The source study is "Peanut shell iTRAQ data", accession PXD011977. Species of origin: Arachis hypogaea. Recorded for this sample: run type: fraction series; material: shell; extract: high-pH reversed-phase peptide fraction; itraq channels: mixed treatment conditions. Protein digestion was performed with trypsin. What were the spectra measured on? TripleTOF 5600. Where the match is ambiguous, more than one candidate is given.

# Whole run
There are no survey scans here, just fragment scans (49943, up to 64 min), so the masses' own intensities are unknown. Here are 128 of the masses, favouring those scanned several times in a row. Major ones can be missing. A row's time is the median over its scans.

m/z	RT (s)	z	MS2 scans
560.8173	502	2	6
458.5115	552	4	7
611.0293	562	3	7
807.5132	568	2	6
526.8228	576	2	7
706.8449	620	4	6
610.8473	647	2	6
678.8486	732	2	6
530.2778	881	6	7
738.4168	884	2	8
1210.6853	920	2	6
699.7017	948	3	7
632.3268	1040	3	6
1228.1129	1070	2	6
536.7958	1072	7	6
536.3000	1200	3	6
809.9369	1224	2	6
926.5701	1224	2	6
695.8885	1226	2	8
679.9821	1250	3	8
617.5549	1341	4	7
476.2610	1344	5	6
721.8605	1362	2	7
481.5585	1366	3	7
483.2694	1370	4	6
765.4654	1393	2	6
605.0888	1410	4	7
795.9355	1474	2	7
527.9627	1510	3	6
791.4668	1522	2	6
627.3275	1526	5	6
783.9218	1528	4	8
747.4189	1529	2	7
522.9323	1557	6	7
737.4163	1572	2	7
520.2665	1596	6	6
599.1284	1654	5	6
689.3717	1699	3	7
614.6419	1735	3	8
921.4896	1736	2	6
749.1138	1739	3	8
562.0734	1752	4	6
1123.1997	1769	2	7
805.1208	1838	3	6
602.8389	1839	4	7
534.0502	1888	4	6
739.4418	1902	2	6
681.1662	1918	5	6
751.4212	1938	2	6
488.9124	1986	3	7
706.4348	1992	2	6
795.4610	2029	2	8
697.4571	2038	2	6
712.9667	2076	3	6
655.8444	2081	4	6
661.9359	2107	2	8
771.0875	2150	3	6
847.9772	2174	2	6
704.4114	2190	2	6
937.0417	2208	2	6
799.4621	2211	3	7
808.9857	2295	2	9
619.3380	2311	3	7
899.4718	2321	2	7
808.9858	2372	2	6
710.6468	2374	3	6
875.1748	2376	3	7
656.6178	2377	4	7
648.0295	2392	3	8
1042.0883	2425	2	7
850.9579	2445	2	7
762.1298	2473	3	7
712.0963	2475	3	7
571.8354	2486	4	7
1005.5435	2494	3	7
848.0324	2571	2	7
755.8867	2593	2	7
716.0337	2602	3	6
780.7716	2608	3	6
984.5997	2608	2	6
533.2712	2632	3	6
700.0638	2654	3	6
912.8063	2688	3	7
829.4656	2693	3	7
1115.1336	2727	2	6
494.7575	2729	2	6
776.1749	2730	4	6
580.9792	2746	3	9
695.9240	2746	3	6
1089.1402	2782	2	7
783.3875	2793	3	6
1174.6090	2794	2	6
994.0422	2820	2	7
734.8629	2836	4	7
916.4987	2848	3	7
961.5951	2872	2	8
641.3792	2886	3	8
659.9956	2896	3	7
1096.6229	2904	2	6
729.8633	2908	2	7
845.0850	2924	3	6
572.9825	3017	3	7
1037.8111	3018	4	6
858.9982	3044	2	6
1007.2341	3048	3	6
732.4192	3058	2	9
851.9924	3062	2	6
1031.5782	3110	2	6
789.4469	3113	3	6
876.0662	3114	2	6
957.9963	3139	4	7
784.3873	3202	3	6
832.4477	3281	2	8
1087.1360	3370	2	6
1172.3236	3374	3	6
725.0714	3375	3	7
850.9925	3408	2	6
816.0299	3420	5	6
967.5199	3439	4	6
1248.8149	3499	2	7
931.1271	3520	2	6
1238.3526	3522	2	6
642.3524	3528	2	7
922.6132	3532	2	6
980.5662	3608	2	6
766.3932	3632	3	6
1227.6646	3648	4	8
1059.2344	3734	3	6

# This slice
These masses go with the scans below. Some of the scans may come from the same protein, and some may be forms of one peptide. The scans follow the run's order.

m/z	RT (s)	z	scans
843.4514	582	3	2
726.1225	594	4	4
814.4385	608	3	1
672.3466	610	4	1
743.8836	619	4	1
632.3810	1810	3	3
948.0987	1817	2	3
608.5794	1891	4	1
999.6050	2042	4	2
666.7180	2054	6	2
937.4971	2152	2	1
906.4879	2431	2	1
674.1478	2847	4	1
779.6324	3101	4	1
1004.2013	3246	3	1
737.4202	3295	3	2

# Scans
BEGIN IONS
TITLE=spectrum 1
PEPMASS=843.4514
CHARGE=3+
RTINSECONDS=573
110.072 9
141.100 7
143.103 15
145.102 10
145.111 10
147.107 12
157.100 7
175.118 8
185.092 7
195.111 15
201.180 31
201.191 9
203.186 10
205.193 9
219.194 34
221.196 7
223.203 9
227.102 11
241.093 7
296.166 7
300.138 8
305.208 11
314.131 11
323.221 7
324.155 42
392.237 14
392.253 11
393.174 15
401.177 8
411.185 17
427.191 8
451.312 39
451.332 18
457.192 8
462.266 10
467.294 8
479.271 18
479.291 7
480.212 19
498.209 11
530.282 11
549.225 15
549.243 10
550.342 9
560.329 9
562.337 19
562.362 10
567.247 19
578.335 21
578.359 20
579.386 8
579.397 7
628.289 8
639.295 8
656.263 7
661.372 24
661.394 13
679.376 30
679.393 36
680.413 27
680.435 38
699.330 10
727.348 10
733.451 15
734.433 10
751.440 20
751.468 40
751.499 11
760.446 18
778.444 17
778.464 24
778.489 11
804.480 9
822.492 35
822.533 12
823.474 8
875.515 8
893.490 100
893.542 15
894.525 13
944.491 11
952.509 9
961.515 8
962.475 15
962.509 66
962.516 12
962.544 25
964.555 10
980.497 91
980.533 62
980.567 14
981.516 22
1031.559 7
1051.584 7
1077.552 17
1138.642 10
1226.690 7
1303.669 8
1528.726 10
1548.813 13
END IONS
Candidate: (itraq8)-SSVTVDSPPESSSAAAATQK(itraq8)
ID confidence: very strong
Not ruled out: none found
Peak identities: 451.31 -> y1 +K(itraq8), 579.39 -> y2 +Q, 680.44 -> y3 +T, 751.47 -> y4 +A, 822.49 -> y5 +A, 893.54 -> y6 +A, 964.56 -> y7 +A, 1051.58 -> y8 +S, 1138.64 -> y9 +S, 1548.81 -> y13, 479.27 -> b2 +(itraq8)-SS, 578.34 -> b3 +V, 679.39 -> b4 +T, 778.46 -> b5 +V, 893.49 -> b6 +D, 980.53 -> b7 +S, 1077.55 -> b8 +P, 1303.67 -> b10 +PE, 733.45 -> y4-H2O, 734.43 -> y4-NH3, 804.48 -> y5-H2O, 875.52 -> y6-H2O, 560.33 -> b3-H2O, 661.37 -> b4-H2O, 760.45 -> b5-H2O, 962.51 -> b7-H2O, 550.34 -> a3, 324.16 -> PPE internal, 411.19 -> SPPE internal

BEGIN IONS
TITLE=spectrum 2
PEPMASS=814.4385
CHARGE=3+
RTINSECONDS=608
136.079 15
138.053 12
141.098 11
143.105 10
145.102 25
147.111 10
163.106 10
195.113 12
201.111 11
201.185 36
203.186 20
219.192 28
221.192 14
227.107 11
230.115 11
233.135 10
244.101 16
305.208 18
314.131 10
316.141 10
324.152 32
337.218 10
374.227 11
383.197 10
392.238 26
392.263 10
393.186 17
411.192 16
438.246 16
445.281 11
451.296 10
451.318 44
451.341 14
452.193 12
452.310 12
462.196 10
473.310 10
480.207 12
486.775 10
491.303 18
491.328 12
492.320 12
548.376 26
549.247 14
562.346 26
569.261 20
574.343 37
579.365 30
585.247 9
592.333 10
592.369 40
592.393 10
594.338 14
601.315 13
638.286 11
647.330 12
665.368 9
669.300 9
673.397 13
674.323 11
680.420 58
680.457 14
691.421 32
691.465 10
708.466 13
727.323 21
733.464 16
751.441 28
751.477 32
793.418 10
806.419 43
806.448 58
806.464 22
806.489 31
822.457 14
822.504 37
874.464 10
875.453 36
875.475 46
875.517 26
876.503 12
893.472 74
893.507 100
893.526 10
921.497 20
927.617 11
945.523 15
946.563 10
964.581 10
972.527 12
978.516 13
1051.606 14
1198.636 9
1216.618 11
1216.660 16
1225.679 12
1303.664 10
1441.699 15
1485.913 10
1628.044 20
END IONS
Compared with scan 1, the neutral mass is about 87.04 Da lighter. The peaks in common include scan 1's y1, y3, y5, y6 and y8. Shifted by that mass: that scan's b2 to 392.24 (b1 here), b4 to 592.37 (b3 here), b5 to 691.42 (b4 here), b6 to 806.46 (b5 here), b10 to 1216.62 (b9 here).
Candidate: (itraq8)-SVTVDSPPESSSAAAATQK(itraq8)
ID confidence: very strong
Not ruled out: none found
Peak identities: 451.32 -> y1 +K(itraq8), 680.42 -> y3 +TQ, 822.50 -> y5 +AA, 893.53 -> y6 +A, 964.58 -> y7 +A, 1051.61 -> y8 +S, 1225.68 -> y10 +SS, 392.24 -> b1 +(itraq8)-S, 592.37 -> b3 +VT, 691.42 -> b4 +V, 806.46 -> b5 +D, 893.47 -> b6 +S, 1216.62 -> b9 +PPE, 1303.66 -> b10 +S, 562.35 -> y2-NH3, 733.46 -> y4-H2O, 875.52 -> y6-H2O, 876.50 -> y6-NH3, 946.56 -> y7-H2O, 473.31 -> b2-H2O, 574.34 -> b3-H2O, 875.48 -> b6-H2O, 972.53 -> b7-H2O, 1198.64 -> b9-H2O, 230.12 -> SAA internal, 314.13 -> PES internal, 585.25 -> PPESSS internal

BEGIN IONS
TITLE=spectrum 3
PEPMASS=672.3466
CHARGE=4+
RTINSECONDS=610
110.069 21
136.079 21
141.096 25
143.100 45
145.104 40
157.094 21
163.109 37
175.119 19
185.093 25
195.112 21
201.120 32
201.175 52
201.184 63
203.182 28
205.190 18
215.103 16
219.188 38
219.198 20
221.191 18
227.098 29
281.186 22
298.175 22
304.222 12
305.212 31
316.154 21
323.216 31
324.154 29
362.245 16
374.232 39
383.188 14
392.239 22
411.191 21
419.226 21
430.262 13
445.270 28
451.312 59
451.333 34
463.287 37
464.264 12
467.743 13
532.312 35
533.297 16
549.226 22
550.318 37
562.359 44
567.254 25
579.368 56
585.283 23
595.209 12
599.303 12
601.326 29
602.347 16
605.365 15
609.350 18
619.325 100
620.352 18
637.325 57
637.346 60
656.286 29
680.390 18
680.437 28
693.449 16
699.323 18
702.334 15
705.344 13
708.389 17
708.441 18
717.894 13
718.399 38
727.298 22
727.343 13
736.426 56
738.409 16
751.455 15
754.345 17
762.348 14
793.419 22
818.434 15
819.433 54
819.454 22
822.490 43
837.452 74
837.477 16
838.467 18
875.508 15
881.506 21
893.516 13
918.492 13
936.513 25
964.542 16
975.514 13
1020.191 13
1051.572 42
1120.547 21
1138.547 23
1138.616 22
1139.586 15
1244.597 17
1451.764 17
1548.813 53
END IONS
Relative to scan 1, this peptide measures about 158.02 Da heavier. Shared peaks include scan 1's y1, y3, y4, y5, y9 and y13.
Candidate: (itraq8)-SASSVTVDSPPESSSAAAATQK(itraq8)
ID confidence: very strong
Not ruled out: none found
Peak identities: 451.31 -> y1 +K(itraq8), 579.37 -> y2 +Q, 680.44 -> y3 +T, 751.46 -> y4 +A, 822.49 -> y5 +A, 1138.62 -> y9, 1451.76 -> y12 +PES, 1548.81 -> y13 +P, 818.43 -> y14++ +S, 392.24 -> b1 +(itraq8)-S, 463.29 -> b2 +A, 550.32 -> b3 +S, 637.35 -> b4 +S, 736.43 -> b5 +V, 837.45 -> b6 +T, 936.51 -> b7 +V, 1051.57 -> b8 +D, 562.36 -> y2-NH3, 875.51 -> y6-H2O, 1139.59 -> y21-NH3++, 445.27 -> b2-H2O, 532.31 -> b3-H2O, 619.33 -> b4-H2O, 718.40 -> b5-H2O, 819.45 -> b6-H2O, 609.35 -> a4, 324.15 -> PPE internal, 305.21 -> tag ion

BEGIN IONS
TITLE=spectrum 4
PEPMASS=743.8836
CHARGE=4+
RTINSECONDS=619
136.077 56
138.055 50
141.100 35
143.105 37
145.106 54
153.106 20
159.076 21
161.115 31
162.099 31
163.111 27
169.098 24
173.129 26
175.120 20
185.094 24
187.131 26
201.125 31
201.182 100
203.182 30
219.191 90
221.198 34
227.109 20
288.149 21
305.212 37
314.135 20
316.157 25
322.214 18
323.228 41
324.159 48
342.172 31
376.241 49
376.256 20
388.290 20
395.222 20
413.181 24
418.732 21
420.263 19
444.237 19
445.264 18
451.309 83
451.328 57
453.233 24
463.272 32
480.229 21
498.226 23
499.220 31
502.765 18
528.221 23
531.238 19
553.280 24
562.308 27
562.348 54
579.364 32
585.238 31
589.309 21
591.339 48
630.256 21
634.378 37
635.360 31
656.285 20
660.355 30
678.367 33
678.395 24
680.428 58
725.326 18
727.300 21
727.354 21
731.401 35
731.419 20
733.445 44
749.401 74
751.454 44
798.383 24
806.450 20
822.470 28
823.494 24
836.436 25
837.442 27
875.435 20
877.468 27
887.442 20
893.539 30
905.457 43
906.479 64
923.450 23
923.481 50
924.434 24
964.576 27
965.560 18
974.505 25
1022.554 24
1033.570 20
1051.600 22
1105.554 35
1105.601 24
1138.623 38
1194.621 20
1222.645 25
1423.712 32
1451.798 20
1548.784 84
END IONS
Relative to scan 3, the neutral mass is about 286.15 Da heavier. The peaks in common include that scan's y3, y4 and y9. Moved by the same mass: scan 3's b4 to 923.48 (b7 here), b5 to 1022.55 (b8 here), b7 to 1222.65 (b10 here).
Candidate: (itraq8)-ASQSASSVTVDSPPESSSAAAATQK(itraq8)
ID confidence: very strong
Not ruled out: none found
Peak identities: 680.43 -> y3 +TQK(itraq8), 751.45 -> y4 +A, 376.24 -> y4++, 893.54 -> y6 +AA, 964.58 -> y7 +A, 1051.60 -> y8 +S, 1138.62 -> y9 +S, 376.26 -> b1 +(itraq8)-A, 591.34 -> b3 +SQ, 678.37 -> b4 +S, 749.40 -> b5 +A, 836.44 -> b6 +S, 923.48 -> b7 +S, 1022.55 -> b8 +V, 1222.65 -> b10 +TV, 562.35 -> y2-NH3, 733.45 -> y4-H2O, 445.26 -> b2-H2O, 660.36 -> b4-H2O, 731.40 -> b5-H2O, 905.46 -> b7-H2O, 1105.60 -> b9-H2O, 314.14 -> PES internal, 305.21 -> tag ion

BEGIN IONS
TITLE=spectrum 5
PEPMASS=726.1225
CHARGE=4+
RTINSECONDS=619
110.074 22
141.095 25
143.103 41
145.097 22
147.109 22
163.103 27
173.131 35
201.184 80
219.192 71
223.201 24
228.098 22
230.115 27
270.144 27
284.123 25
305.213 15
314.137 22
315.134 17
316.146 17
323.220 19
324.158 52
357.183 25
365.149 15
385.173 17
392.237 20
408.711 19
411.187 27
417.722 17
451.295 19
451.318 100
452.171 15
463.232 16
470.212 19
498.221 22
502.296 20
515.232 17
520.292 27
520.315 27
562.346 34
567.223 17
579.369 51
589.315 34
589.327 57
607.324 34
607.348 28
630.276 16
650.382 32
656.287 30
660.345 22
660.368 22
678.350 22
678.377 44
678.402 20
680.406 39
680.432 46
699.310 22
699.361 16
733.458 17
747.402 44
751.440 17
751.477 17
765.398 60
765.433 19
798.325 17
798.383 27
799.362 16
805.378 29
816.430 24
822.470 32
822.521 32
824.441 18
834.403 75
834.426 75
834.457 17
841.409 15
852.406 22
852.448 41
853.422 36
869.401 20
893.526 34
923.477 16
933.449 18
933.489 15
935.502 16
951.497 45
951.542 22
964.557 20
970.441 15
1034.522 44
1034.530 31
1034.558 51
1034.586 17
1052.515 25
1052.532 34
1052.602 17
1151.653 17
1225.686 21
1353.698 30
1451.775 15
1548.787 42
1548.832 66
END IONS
Compared with scan 4, this peptide measures about 71.04 Da lighter. Recurring here: that scan's y3, y6 and y7. Moved by the same mass: scan 4's b4 to 607.32 (b3 here), b6 to 765.40 (b5 here), b7 to 852.45 (b6 here), b8 to 951.50 (b7 here).
Candidate: (itraq8)-SQSASSVTVDSPPESSSAAAATQK(itraq8)
ID confidence: very strong
Not ruled out: none found
Peak identities: 451.32 -> y1 +K(itraq8), 579.37 -> y2 +Q, 680.43 -> y3 +T, 893.53 -> y6 +AAA, 964.56 -> y7 +A, 1225.69 -> y10 +SSS, 1451.78 -> y12 +PE, 1548.83 -> y13 +P, 392.24 -> b1 +(itraq8)-S, 607.32 -> b3 +QS, 678.38 -> b4 +A, 765.40 -> b5 +S, 852.45 -> b6 +S, 951.50 -> b7 +V, 1052.53 -> b8 +T, 1353.70 -> b11 +VDS, 562.35 -> y2-NH3, 733.46 -> y4-H2O, 1034.59 -> y8-NH3, 502.30 -> b2-H2O, 589.33 -> b3-H2O, 660.37 -> b4-H2O, 747.40 -> b5-H2O, 834.43 -> b6-H2O, 933.49 -> b7-H2O, 1034.53 -> b8-H2O, 824.44 -> a6, 230.12 -> SAA internal, 316.15 -> TVD internal, 411.19 -> SPPE internal, 305.21 -> tag ion

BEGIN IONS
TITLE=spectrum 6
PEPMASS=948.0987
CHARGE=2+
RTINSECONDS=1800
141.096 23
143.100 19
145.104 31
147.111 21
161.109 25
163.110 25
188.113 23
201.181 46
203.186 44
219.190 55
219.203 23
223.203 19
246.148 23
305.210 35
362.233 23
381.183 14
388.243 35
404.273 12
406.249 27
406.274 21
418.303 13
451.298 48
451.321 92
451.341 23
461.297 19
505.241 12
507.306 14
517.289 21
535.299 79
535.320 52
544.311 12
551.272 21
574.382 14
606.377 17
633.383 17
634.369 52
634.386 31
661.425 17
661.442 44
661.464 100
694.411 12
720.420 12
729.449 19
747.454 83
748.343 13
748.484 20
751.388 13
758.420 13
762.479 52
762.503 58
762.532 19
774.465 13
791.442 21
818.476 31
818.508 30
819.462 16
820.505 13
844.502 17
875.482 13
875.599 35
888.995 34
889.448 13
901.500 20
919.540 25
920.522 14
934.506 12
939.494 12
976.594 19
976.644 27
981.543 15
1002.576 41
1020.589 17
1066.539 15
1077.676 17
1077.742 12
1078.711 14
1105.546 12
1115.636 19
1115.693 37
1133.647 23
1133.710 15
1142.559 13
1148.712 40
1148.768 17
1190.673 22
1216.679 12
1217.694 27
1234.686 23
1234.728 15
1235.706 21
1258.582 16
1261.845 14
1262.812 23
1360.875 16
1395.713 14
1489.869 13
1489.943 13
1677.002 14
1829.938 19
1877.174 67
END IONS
Candidate: (itraq8)-TEVLATTITPLK(itraq8)
ID confidence: very strong
Not ruled out: none found
Peak identities: 451.32 -> y1 +K(itraq8), 661.46 -> y3 +PL, 762.50 -> y4 +T, 875.60 -> y5 +I, 976.64 -> y6 +T, 1077.68 -> y7 +T, 1148.71 -> y8 +A, 1360.88 -> y10 +VL, 1489.94 -> y11 +E, 535.30 -> b2 +(itraq8)-TE, 634.37 -> b3 +V, 747.45 -> b4 +L, 818.51 -> b5 +A, 919.54 -> b6 +T, 1020.59 -> b7 +T, 1234.73 -> b9 +IT, 517.29 -> b2-H2O, 729.45 -> b4-H2O, 1002.58 -> b7-H2O, 507.31 -> a2, 606.38 -> a3

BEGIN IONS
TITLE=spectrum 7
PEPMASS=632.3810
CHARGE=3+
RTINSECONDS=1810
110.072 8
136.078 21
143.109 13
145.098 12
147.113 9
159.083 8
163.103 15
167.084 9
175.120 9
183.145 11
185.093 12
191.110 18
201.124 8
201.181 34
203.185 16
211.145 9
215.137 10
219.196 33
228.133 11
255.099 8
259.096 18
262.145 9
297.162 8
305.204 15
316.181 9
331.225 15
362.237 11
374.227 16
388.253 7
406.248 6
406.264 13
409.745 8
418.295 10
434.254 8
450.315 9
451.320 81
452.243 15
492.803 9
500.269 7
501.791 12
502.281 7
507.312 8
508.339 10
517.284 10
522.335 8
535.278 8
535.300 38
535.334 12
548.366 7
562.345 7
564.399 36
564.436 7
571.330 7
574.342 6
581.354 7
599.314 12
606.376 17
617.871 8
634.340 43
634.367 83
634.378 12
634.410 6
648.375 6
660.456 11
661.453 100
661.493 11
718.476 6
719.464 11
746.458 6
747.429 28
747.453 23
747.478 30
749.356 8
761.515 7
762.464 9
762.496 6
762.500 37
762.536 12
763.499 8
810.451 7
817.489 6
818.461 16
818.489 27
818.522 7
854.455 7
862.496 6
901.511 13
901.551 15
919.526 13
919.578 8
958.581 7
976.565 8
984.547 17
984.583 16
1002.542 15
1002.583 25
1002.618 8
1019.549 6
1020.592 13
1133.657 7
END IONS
The same neutral mass as scan 6, at another charge and at about the same time. The peaks in common include scan 6's b2, b3, b4, b6, b7, y1, y3 and y4.
Candidate: (itraq8)-TEVLATTITPLK(itraq8)
ID confidence: very strong
Not ruled out: none found
Peak identities: 451.32 -> y1 +K(itraq8), 564.40 -> y2 +L, 661.45 -> y3 +P, 331.23 -> y3++, 762.50 -> y4 +T, 406.26 -> b1 +(itraq8)-T, 535.30 -> b2 +E, 634.37 -> b3 +V, 747.45 -> b4 +L, 818.49 -> b5 +A, 919.53 -> b6 +T, 1020.59 -> b7 +T, 1133.66 -> b8 +I, 517.28 -> b2-H2O, 1002.58 -> b7-H2O, 507.31 -> a2, 606.38 -> a3, 763.50 -> y4 M+1

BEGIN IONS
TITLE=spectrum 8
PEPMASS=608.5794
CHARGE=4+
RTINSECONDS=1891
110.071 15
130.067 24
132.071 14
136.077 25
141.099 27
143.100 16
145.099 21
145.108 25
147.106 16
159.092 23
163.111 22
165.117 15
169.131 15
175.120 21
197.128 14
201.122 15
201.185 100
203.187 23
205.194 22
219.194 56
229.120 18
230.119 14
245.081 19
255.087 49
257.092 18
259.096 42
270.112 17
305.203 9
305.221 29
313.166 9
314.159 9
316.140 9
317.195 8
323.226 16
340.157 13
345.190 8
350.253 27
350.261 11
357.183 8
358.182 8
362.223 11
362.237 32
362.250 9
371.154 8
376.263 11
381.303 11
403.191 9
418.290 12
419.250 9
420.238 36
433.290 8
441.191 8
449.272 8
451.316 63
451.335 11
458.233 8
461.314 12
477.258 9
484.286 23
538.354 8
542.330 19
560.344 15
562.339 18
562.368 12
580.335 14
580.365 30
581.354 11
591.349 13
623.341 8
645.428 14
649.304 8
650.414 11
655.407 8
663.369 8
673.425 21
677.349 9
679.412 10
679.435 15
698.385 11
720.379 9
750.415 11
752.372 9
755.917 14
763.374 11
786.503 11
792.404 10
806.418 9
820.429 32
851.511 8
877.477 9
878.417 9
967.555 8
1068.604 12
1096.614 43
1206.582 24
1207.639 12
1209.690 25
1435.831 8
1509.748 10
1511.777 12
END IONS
Candidate: (itraq8)-DK(itraq8)DEIWDEIVEK(itraq8)
ID confidence: very strong
Not ruled out: none found
Peak identities: 451.32 -> y1 +K(itraq8), 580.37 -> y2 +E, 679.44 -> y3 +V, 420.24 -> b1 +(itraq8)-D, 967.56 -> b3 +K(itraq8)D, 484.29 -> b3++, 1096.61 -> b4 +E, 1209.69 -> b5 +I, 698.39 -> b6++ +W, 755.92 -> b7++ +D, 820.43 -> b8++ +E, 159.09 -> imm. W

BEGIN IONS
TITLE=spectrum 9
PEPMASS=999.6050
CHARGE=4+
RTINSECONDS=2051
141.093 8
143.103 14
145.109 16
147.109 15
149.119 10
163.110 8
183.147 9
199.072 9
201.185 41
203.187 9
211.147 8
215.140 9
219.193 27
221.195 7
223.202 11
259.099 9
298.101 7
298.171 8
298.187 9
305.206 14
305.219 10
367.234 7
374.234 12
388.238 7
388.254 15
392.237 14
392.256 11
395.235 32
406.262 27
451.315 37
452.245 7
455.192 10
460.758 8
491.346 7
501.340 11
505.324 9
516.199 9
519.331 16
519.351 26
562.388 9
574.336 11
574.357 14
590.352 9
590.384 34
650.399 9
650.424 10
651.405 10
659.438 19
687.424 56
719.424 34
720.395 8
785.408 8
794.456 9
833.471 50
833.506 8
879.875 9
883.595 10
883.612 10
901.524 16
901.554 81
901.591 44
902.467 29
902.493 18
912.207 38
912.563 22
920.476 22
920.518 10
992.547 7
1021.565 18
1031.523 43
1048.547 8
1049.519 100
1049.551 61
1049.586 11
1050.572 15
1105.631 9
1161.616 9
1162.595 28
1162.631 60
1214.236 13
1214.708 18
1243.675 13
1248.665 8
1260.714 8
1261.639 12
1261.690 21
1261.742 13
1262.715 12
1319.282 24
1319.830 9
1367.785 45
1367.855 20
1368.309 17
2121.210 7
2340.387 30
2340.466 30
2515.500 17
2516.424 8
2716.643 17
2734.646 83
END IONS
Candidate: (itraq8)-TLAENSELVPPLSPGQEIIRPIENPIK(itraq8)K(itraq8)
ID confidence: strong
Not ruled out: none found
Peak identities: 451.32 -> y1 +K(itraq8), 883.61 -> y2 +K(itraq8), 2340.39 -> y15, 1214.24 -> y16++ +S, 1319.28 -> y18++ +PL, 879.88 -> y18+++, 2734.65 -> y19 +P, 912.21 -> y19+++, 406.26 -> b1 +(itraq8)-T, 519.35 -> b2 +L, 590.38 -> b3 +A, 719.42 -> b4 +E, 833.47 -> b5 +N, 1049.55 -> b7 +SE, 1162.63 -> b8 +L, 1261.69 -> b9 +V, 1319.83 -> y6-NH3, 2716.64 -> y19-H2O, 501.34 -> b2-H2O, 902.49 -> b6-H2O, 1031.52 -> b7-H2O, 1243.68 -> b9-H2O, 491.35 -> a2, 562.39 -> a3

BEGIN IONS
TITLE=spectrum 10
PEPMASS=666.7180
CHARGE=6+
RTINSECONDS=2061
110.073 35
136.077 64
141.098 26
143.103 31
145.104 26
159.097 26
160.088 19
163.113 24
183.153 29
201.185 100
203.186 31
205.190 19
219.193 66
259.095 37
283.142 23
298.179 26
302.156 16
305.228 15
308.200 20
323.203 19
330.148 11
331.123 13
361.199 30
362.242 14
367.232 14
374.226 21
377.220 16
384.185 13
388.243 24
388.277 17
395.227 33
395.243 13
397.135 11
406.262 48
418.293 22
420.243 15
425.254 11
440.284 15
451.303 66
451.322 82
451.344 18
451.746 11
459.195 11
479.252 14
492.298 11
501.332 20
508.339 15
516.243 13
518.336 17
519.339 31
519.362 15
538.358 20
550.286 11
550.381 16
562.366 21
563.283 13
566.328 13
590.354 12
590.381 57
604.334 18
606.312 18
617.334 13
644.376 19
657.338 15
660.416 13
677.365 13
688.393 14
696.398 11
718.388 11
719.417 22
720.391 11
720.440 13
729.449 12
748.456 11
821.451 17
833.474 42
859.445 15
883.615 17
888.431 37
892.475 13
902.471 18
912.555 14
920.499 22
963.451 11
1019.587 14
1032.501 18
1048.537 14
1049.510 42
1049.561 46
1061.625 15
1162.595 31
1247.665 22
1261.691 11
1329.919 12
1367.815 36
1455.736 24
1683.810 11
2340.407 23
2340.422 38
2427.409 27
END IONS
The same neutral mass as scan 9, at another charge and at about the same time. Shared peaks include that scan's b3, b4, b5, b7, b9, y1, y2 and y15.
Candidate: (itraq8)-TLAENSELVPPLSPGQEIIRPIENPIK(itraq8)K(itraq8)
ID confidence: very strong
Not ruled out: none found
Peak identities: 451.32 -> y1 +K(itraq8), 883.62 -> y2 +K(itraq8), 729.45 -> y13+++, 748.46 -> y14+++ +G, 2340.42 -> y15 +P, 2427.41 -> y16 +S, 1367.82 -> y19++ +PPL, 406.26 -> b1 +(itraq8)-T, 519.34 -> b2 +L, 590.38 -> b3 +A, 719.42 -> b4 +E, 833.47 -> b5 +N, 920.50 -> b6 +S, 1049.56 -> b7 +E, 1261.69 -> b9 +LV, 660.42 -> y6-NH3++, 501.33 -> b2-H2O, 902.47 -> b6-H2O, 1032.50 -> b7-NH3, 283.14 -> PGQ internal, 331.12 -> ENS internal, 395.23 -> PPLS internal

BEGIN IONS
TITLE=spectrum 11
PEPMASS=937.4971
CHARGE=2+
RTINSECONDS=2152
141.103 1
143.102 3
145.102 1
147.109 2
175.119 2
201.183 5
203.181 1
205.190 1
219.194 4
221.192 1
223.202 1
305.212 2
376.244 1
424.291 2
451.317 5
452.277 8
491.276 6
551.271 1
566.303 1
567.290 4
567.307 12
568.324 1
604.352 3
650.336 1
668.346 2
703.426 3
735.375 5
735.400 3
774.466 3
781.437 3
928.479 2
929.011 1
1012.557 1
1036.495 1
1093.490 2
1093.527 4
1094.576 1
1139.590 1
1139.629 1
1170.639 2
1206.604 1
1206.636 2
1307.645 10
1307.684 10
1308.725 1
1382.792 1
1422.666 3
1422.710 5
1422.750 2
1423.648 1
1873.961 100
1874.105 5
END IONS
Candidate: (itraq8)-FN(deam)TIGVSDAISMGTR
ID confidence: strong
Not ruled out: none found
Peak identities: 175.12 -> y1 +R, 551.27 -> y5, 735.38 -> y7 +AI, 1036.50 -> y10 +VSD, 1093.53 -> y11 +G, 1206.60 -> y12 +I, 1307.65 -> y13 +T, 1422.71 -> y14 +N(deam), 452.28 -> b1 +(itraq8)-F, 567.31 -> b2 +N(deam), 668.35 -> b3 +T, 781.44 -> b4 +I, 1139.59 -> b8, 650.34 -> b3-H2O, 424.29 -> a1, 928.48 -> precursor-H2O++, 1873.96 -> precursor, 305.21 -> tag ion

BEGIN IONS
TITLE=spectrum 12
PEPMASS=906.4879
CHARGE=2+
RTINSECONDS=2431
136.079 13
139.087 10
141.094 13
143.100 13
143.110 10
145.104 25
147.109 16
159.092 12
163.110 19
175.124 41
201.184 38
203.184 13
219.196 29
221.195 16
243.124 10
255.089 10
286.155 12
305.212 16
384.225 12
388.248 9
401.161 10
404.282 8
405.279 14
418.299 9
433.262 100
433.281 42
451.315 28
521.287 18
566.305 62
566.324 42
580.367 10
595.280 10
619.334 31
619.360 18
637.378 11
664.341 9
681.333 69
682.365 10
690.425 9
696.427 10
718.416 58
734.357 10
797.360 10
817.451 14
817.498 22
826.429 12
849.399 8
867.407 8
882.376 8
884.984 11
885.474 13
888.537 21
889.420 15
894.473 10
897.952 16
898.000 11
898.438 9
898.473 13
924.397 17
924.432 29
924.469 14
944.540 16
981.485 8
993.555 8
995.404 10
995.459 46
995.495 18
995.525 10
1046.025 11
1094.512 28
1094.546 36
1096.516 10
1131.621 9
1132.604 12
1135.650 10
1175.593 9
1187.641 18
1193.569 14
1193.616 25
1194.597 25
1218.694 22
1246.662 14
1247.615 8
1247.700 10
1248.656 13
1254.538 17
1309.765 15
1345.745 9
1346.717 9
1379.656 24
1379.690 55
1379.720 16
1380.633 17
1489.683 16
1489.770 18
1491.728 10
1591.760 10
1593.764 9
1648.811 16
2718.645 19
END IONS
Candidate: (itraq8)-QWVVAGADDMFIR
ID confidence: very strong
Not ruled out: none found
Peak identities: 175.12 -> y1 +R, 566.31 -> y4 +MFI, 681.33 -> y5 +D, 867.41 -> y7 +AD, 924.43 -> y8 +G, 995.46 -> y9 +A, 1094.55 -> y10 +V, 1193.62 -> y11 +V, 1379.69 -> y12 +W, 433.28 -> b1 +(itraq8)-Q, 619.36 -> b2 +W, 718.42 -> b3 +V, 817.50 -> b4 +V, 888.54 -> b5 +A, 1131.62 -> b8 +GAD, 1246.66 -> b9 +D, 849.40 -> y7-H2O, 1175.59 -> y11-H2O, 405.28 -> a1, 690.43 -> a3, 897.95 -> precursor-NH3++, 159.09 -> imm. W

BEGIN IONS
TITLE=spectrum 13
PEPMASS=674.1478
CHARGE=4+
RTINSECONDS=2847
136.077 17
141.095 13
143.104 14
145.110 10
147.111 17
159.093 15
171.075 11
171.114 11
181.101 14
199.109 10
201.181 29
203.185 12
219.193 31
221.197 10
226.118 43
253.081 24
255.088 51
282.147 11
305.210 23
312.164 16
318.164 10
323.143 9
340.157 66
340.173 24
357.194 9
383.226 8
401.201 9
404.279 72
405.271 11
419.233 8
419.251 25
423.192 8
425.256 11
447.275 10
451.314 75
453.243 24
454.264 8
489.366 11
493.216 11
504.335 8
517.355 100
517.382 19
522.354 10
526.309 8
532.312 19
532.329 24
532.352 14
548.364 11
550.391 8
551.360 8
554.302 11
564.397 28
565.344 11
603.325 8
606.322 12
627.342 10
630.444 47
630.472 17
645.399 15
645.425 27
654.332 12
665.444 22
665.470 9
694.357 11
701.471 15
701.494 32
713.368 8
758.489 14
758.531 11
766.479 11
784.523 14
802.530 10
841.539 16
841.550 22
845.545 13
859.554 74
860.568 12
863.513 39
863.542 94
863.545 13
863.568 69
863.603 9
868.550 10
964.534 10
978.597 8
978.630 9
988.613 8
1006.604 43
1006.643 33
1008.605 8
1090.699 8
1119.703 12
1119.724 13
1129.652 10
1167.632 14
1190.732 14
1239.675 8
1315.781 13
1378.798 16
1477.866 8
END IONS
Candidate: (itraq8)-VIIATGFIASTPQNIPTTLK(itraq8)
ID confidence: very strong
Not ruled out: none found
Peak identities: 451.31 -> y1 +K(itraq8), 564.40 -> y2 +L, 665.44 -> y3 +T, 766.48 -> y4 +T, 863.55 -> y5 +P, 1315.78 -> y9, 404.28 -> b1 +(itraq8)-V, 517.36 -> b2 +I, 630.44 -> b3 +I, 701.49 -> b4 +A, 802.53 -> b5 +T, 859.55 -> b6 +G, 1006.60 -> b7 +F, 1119.70 -> b8 +I, 1190.73 -> b9 +A, 1378.80 -> b11 +ST, 845.55 -> y5-H2O, 784.52 -> b5-H2O, 841.55 -> b6-H2O, 988.61 -> b7-H2O, 489.37 -> a2, 340.16 -> PQN internal, 453.24 -> PQNI internal, 305.21 -> tag ion

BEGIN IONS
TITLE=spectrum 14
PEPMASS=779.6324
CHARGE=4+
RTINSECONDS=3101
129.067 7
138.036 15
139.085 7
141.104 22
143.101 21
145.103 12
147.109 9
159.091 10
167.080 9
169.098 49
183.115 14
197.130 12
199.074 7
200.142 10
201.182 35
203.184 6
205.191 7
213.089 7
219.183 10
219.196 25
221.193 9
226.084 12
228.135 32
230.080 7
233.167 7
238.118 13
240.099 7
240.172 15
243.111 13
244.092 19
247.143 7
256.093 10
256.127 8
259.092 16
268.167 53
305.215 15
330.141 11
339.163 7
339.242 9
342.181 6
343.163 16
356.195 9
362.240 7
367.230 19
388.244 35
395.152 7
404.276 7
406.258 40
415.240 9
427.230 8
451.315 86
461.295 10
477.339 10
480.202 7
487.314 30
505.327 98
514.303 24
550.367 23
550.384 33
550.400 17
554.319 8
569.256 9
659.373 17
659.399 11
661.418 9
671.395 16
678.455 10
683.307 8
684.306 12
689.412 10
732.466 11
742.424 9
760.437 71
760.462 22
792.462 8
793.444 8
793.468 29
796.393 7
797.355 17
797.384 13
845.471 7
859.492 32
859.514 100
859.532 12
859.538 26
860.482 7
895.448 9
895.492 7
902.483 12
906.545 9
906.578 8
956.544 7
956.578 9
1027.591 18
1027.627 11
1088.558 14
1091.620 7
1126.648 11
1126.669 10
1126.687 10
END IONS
Candidate: no reliable match

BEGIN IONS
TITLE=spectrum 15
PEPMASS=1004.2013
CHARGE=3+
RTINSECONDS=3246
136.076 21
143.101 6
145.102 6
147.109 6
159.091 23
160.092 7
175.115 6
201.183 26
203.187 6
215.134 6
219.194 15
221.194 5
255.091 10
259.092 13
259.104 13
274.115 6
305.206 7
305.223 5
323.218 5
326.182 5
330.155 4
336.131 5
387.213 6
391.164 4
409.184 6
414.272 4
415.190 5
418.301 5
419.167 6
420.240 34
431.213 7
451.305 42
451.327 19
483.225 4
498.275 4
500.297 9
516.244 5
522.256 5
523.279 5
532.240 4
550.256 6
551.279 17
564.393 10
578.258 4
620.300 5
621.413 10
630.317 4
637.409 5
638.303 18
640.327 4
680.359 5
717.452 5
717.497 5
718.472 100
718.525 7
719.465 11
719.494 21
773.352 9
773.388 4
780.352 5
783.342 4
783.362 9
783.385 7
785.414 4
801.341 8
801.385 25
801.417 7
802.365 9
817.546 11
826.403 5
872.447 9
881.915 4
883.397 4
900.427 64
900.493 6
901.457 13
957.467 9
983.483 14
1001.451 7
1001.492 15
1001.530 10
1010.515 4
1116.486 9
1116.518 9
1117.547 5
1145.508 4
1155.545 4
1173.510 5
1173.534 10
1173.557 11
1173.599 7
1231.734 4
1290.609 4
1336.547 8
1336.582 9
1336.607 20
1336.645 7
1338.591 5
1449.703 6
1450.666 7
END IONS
Candidate: (itraq8)-DMSYVTNGYLETTLDWVPGIK(itraq8)
ID confidence: very strong
Not ruled out: none found
Peak identities: 564.39 -> y2 +IK(itraq8), 621.41 -> y3 +G, 718.47 -> y4 +P, 817.55 -> y5 +V, 1231.73 -> y8 +LDW, 420.24 -> b1 +(itraq8)-D, 551.28 -> b2 +M, 638.30 -> b3 +S, 801.39 -> b4 +Y, 900.43 -> b5 +V, 1001.49 -> b6 +T, 620.30 -> b3-H2O, 783.36 -> b4-H2O, 983.48 -> b6-H2O, 1155.55 -> b8-NH3, 523.28 -> a2, 872.45 -> a5, 431.21 -> TTLD internal, 516.24 -> TLDW internal, 136.08 -> imm. Y, 159.09 -> imm. W

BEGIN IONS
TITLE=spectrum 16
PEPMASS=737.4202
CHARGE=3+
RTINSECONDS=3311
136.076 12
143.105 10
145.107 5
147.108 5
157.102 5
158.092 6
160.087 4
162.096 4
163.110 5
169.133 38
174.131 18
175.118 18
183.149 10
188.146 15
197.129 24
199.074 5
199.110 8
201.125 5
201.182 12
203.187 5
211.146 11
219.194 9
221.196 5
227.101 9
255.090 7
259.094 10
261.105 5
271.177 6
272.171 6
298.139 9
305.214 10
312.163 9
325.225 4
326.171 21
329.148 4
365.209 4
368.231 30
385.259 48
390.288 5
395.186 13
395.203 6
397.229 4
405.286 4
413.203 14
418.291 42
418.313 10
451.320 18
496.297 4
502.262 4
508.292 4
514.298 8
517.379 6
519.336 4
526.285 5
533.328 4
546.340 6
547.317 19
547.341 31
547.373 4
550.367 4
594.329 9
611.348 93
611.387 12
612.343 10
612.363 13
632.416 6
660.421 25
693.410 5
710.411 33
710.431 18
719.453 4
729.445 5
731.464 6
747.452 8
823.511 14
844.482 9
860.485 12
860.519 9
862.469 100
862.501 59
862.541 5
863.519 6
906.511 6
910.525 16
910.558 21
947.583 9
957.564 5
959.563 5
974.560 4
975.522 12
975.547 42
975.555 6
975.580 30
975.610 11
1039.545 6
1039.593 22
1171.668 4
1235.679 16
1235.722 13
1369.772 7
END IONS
Candidate: (itraq8)-LELSDIPVESLVPEPLR
ID confidence: very strong
Not ruled out: none found
Peak identities: 175.12 -> y1 +R, 385.26 -> y3 +PL, 514.30 -> y4 +E, 611.35 -> y5 +P, 710.41 -> y6 +V, 823.51 -> y7 +L, 910.53 -> y8 +S, 1039.59 -> y9 +E, 1235.68 -> y11 +PV, 418.29 -> b1 +(itraq8)-L, 547.34 -> b2 +E, 660.42 -> b3 +L, 747.45 -> b4 +S, 862.47 -> b5 +D, 975.56 -> b6 +I, 1171.67 -> b8 +PV, 158.09 -> y1-NH3, 271.18 -> y2-NH3, 368.23 -> y3-NH3, 496.30 -> y4-H2O, 594.33 -> y5-NH3, 729.45 -> b4-H2O, 844.48 -> b5-H2O, 957.56 -> b6-H2O, 1369.77 -> b10-H2O, 519.34 -> a2, 719.45 -> a4, 169.13 -> PV-CO internal, 197.13 -> PV internal, 201.13 -> LS internal, 227.10 -> PE internal, 326.17 -> DIP internal, 413.20 -> SDIP internal, 526.29 -> PVESL internal, 305.21 -> tag ion

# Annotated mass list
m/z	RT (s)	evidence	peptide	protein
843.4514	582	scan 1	(itraq8)-SSVTVDSPPESSSAAAATQK(itraq8)	dihydroxy-acid dehydratase (A0A445DJW8)
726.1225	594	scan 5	(itraq8)-SQSASSVTVDSPPESSSAAAATQK(itraq8)	dihydroxy-acid dehydratase (A0A445DJW8)
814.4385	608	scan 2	(itraq8)-SVTVDSPPESSSAAAATQK(itraq8)	dihydroxy-acid dehydratase (A0A445DJW8)
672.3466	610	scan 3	(itraq8)-SASSVTVDSPPESSSAAAATQK(itraq8)	dihydroxy-acid dehydratase (A0A445DJW8)
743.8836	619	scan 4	(itraq8)-ASQSASSVTVDSPPESSSAAAATQK(itraq8)	dihydroxy-acid dehydratase (A0A445DJW8)
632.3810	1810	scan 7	(itraq8)-TEVLATTITPLK(itraq8)	proteasome endopeptidase complex (A0A445D336)
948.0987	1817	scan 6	(itraq8)-TEVLATTITPLK(itraq8)	proteasome endopeptidase complex (A0A445D336)
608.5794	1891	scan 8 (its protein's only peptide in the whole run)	(itraq8)-DK(itraq8)DEIWDEIVEK(itraq8)	PRISE-like Rossmann-fold domain-containing protein (A0A445AWK5) (rests on one peptide)
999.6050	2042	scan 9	(itraq8)-TLAENSELVPPLSPGQEIIRPIENPIK(itraq8)K(itraq8)	dihydroxy-acid dehydratase (A0A445DJW8)
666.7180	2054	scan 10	(itraq8)-TLAENSELVPPLSPGQEIIRPIENPIK(itraq8)K(itraq8)	dihydroxy-acid dehydratase (A0A445DJW8)
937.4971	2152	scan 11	(itraq8)-FN(deam)TIGVSDAISMGTR	dihydroxy-acid dehydratase (A0A445DJW8)
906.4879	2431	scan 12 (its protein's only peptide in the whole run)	(itraq8)-QWVVAGADDMFIR	Coatomer subunit beta' (A0A445CII9) (rests on one peptide)
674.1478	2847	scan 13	(itraq8)-VIIATGFIASTPQNIPTTLK(itraq8)	ACT domain-containing protein (A0A445AAT5)
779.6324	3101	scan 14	no label	-
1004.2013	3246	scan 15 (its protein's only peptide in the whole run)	(itraq8)-DMSYVTNGYLETTLDWVPGIK(itraq8)	Glycosyltransferase (A0A444YVF2) (rests on one peptide)
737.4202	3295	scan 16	(itraq8)-LELSDIPVESLVPEPLR	ACT domain-containing protein (A0A445AAT5)

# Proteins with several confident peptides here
- Scans 1, 2, 3, 4, 5, 9, 10 and 11: 7 peptides of dihydroxy-acid dehydratase (Ahy_A04g021271, A0A445DJW8). These scans cover residues 26-50, 123-137 and 396-423 of its 606 residues.
- Scans 13 and 16: 2 peptides of ACT domain-containing protein (Ahy_B03g068763, A0A445AAT5). These scans cover residues 285-304 and 804-820 of its 932 residues.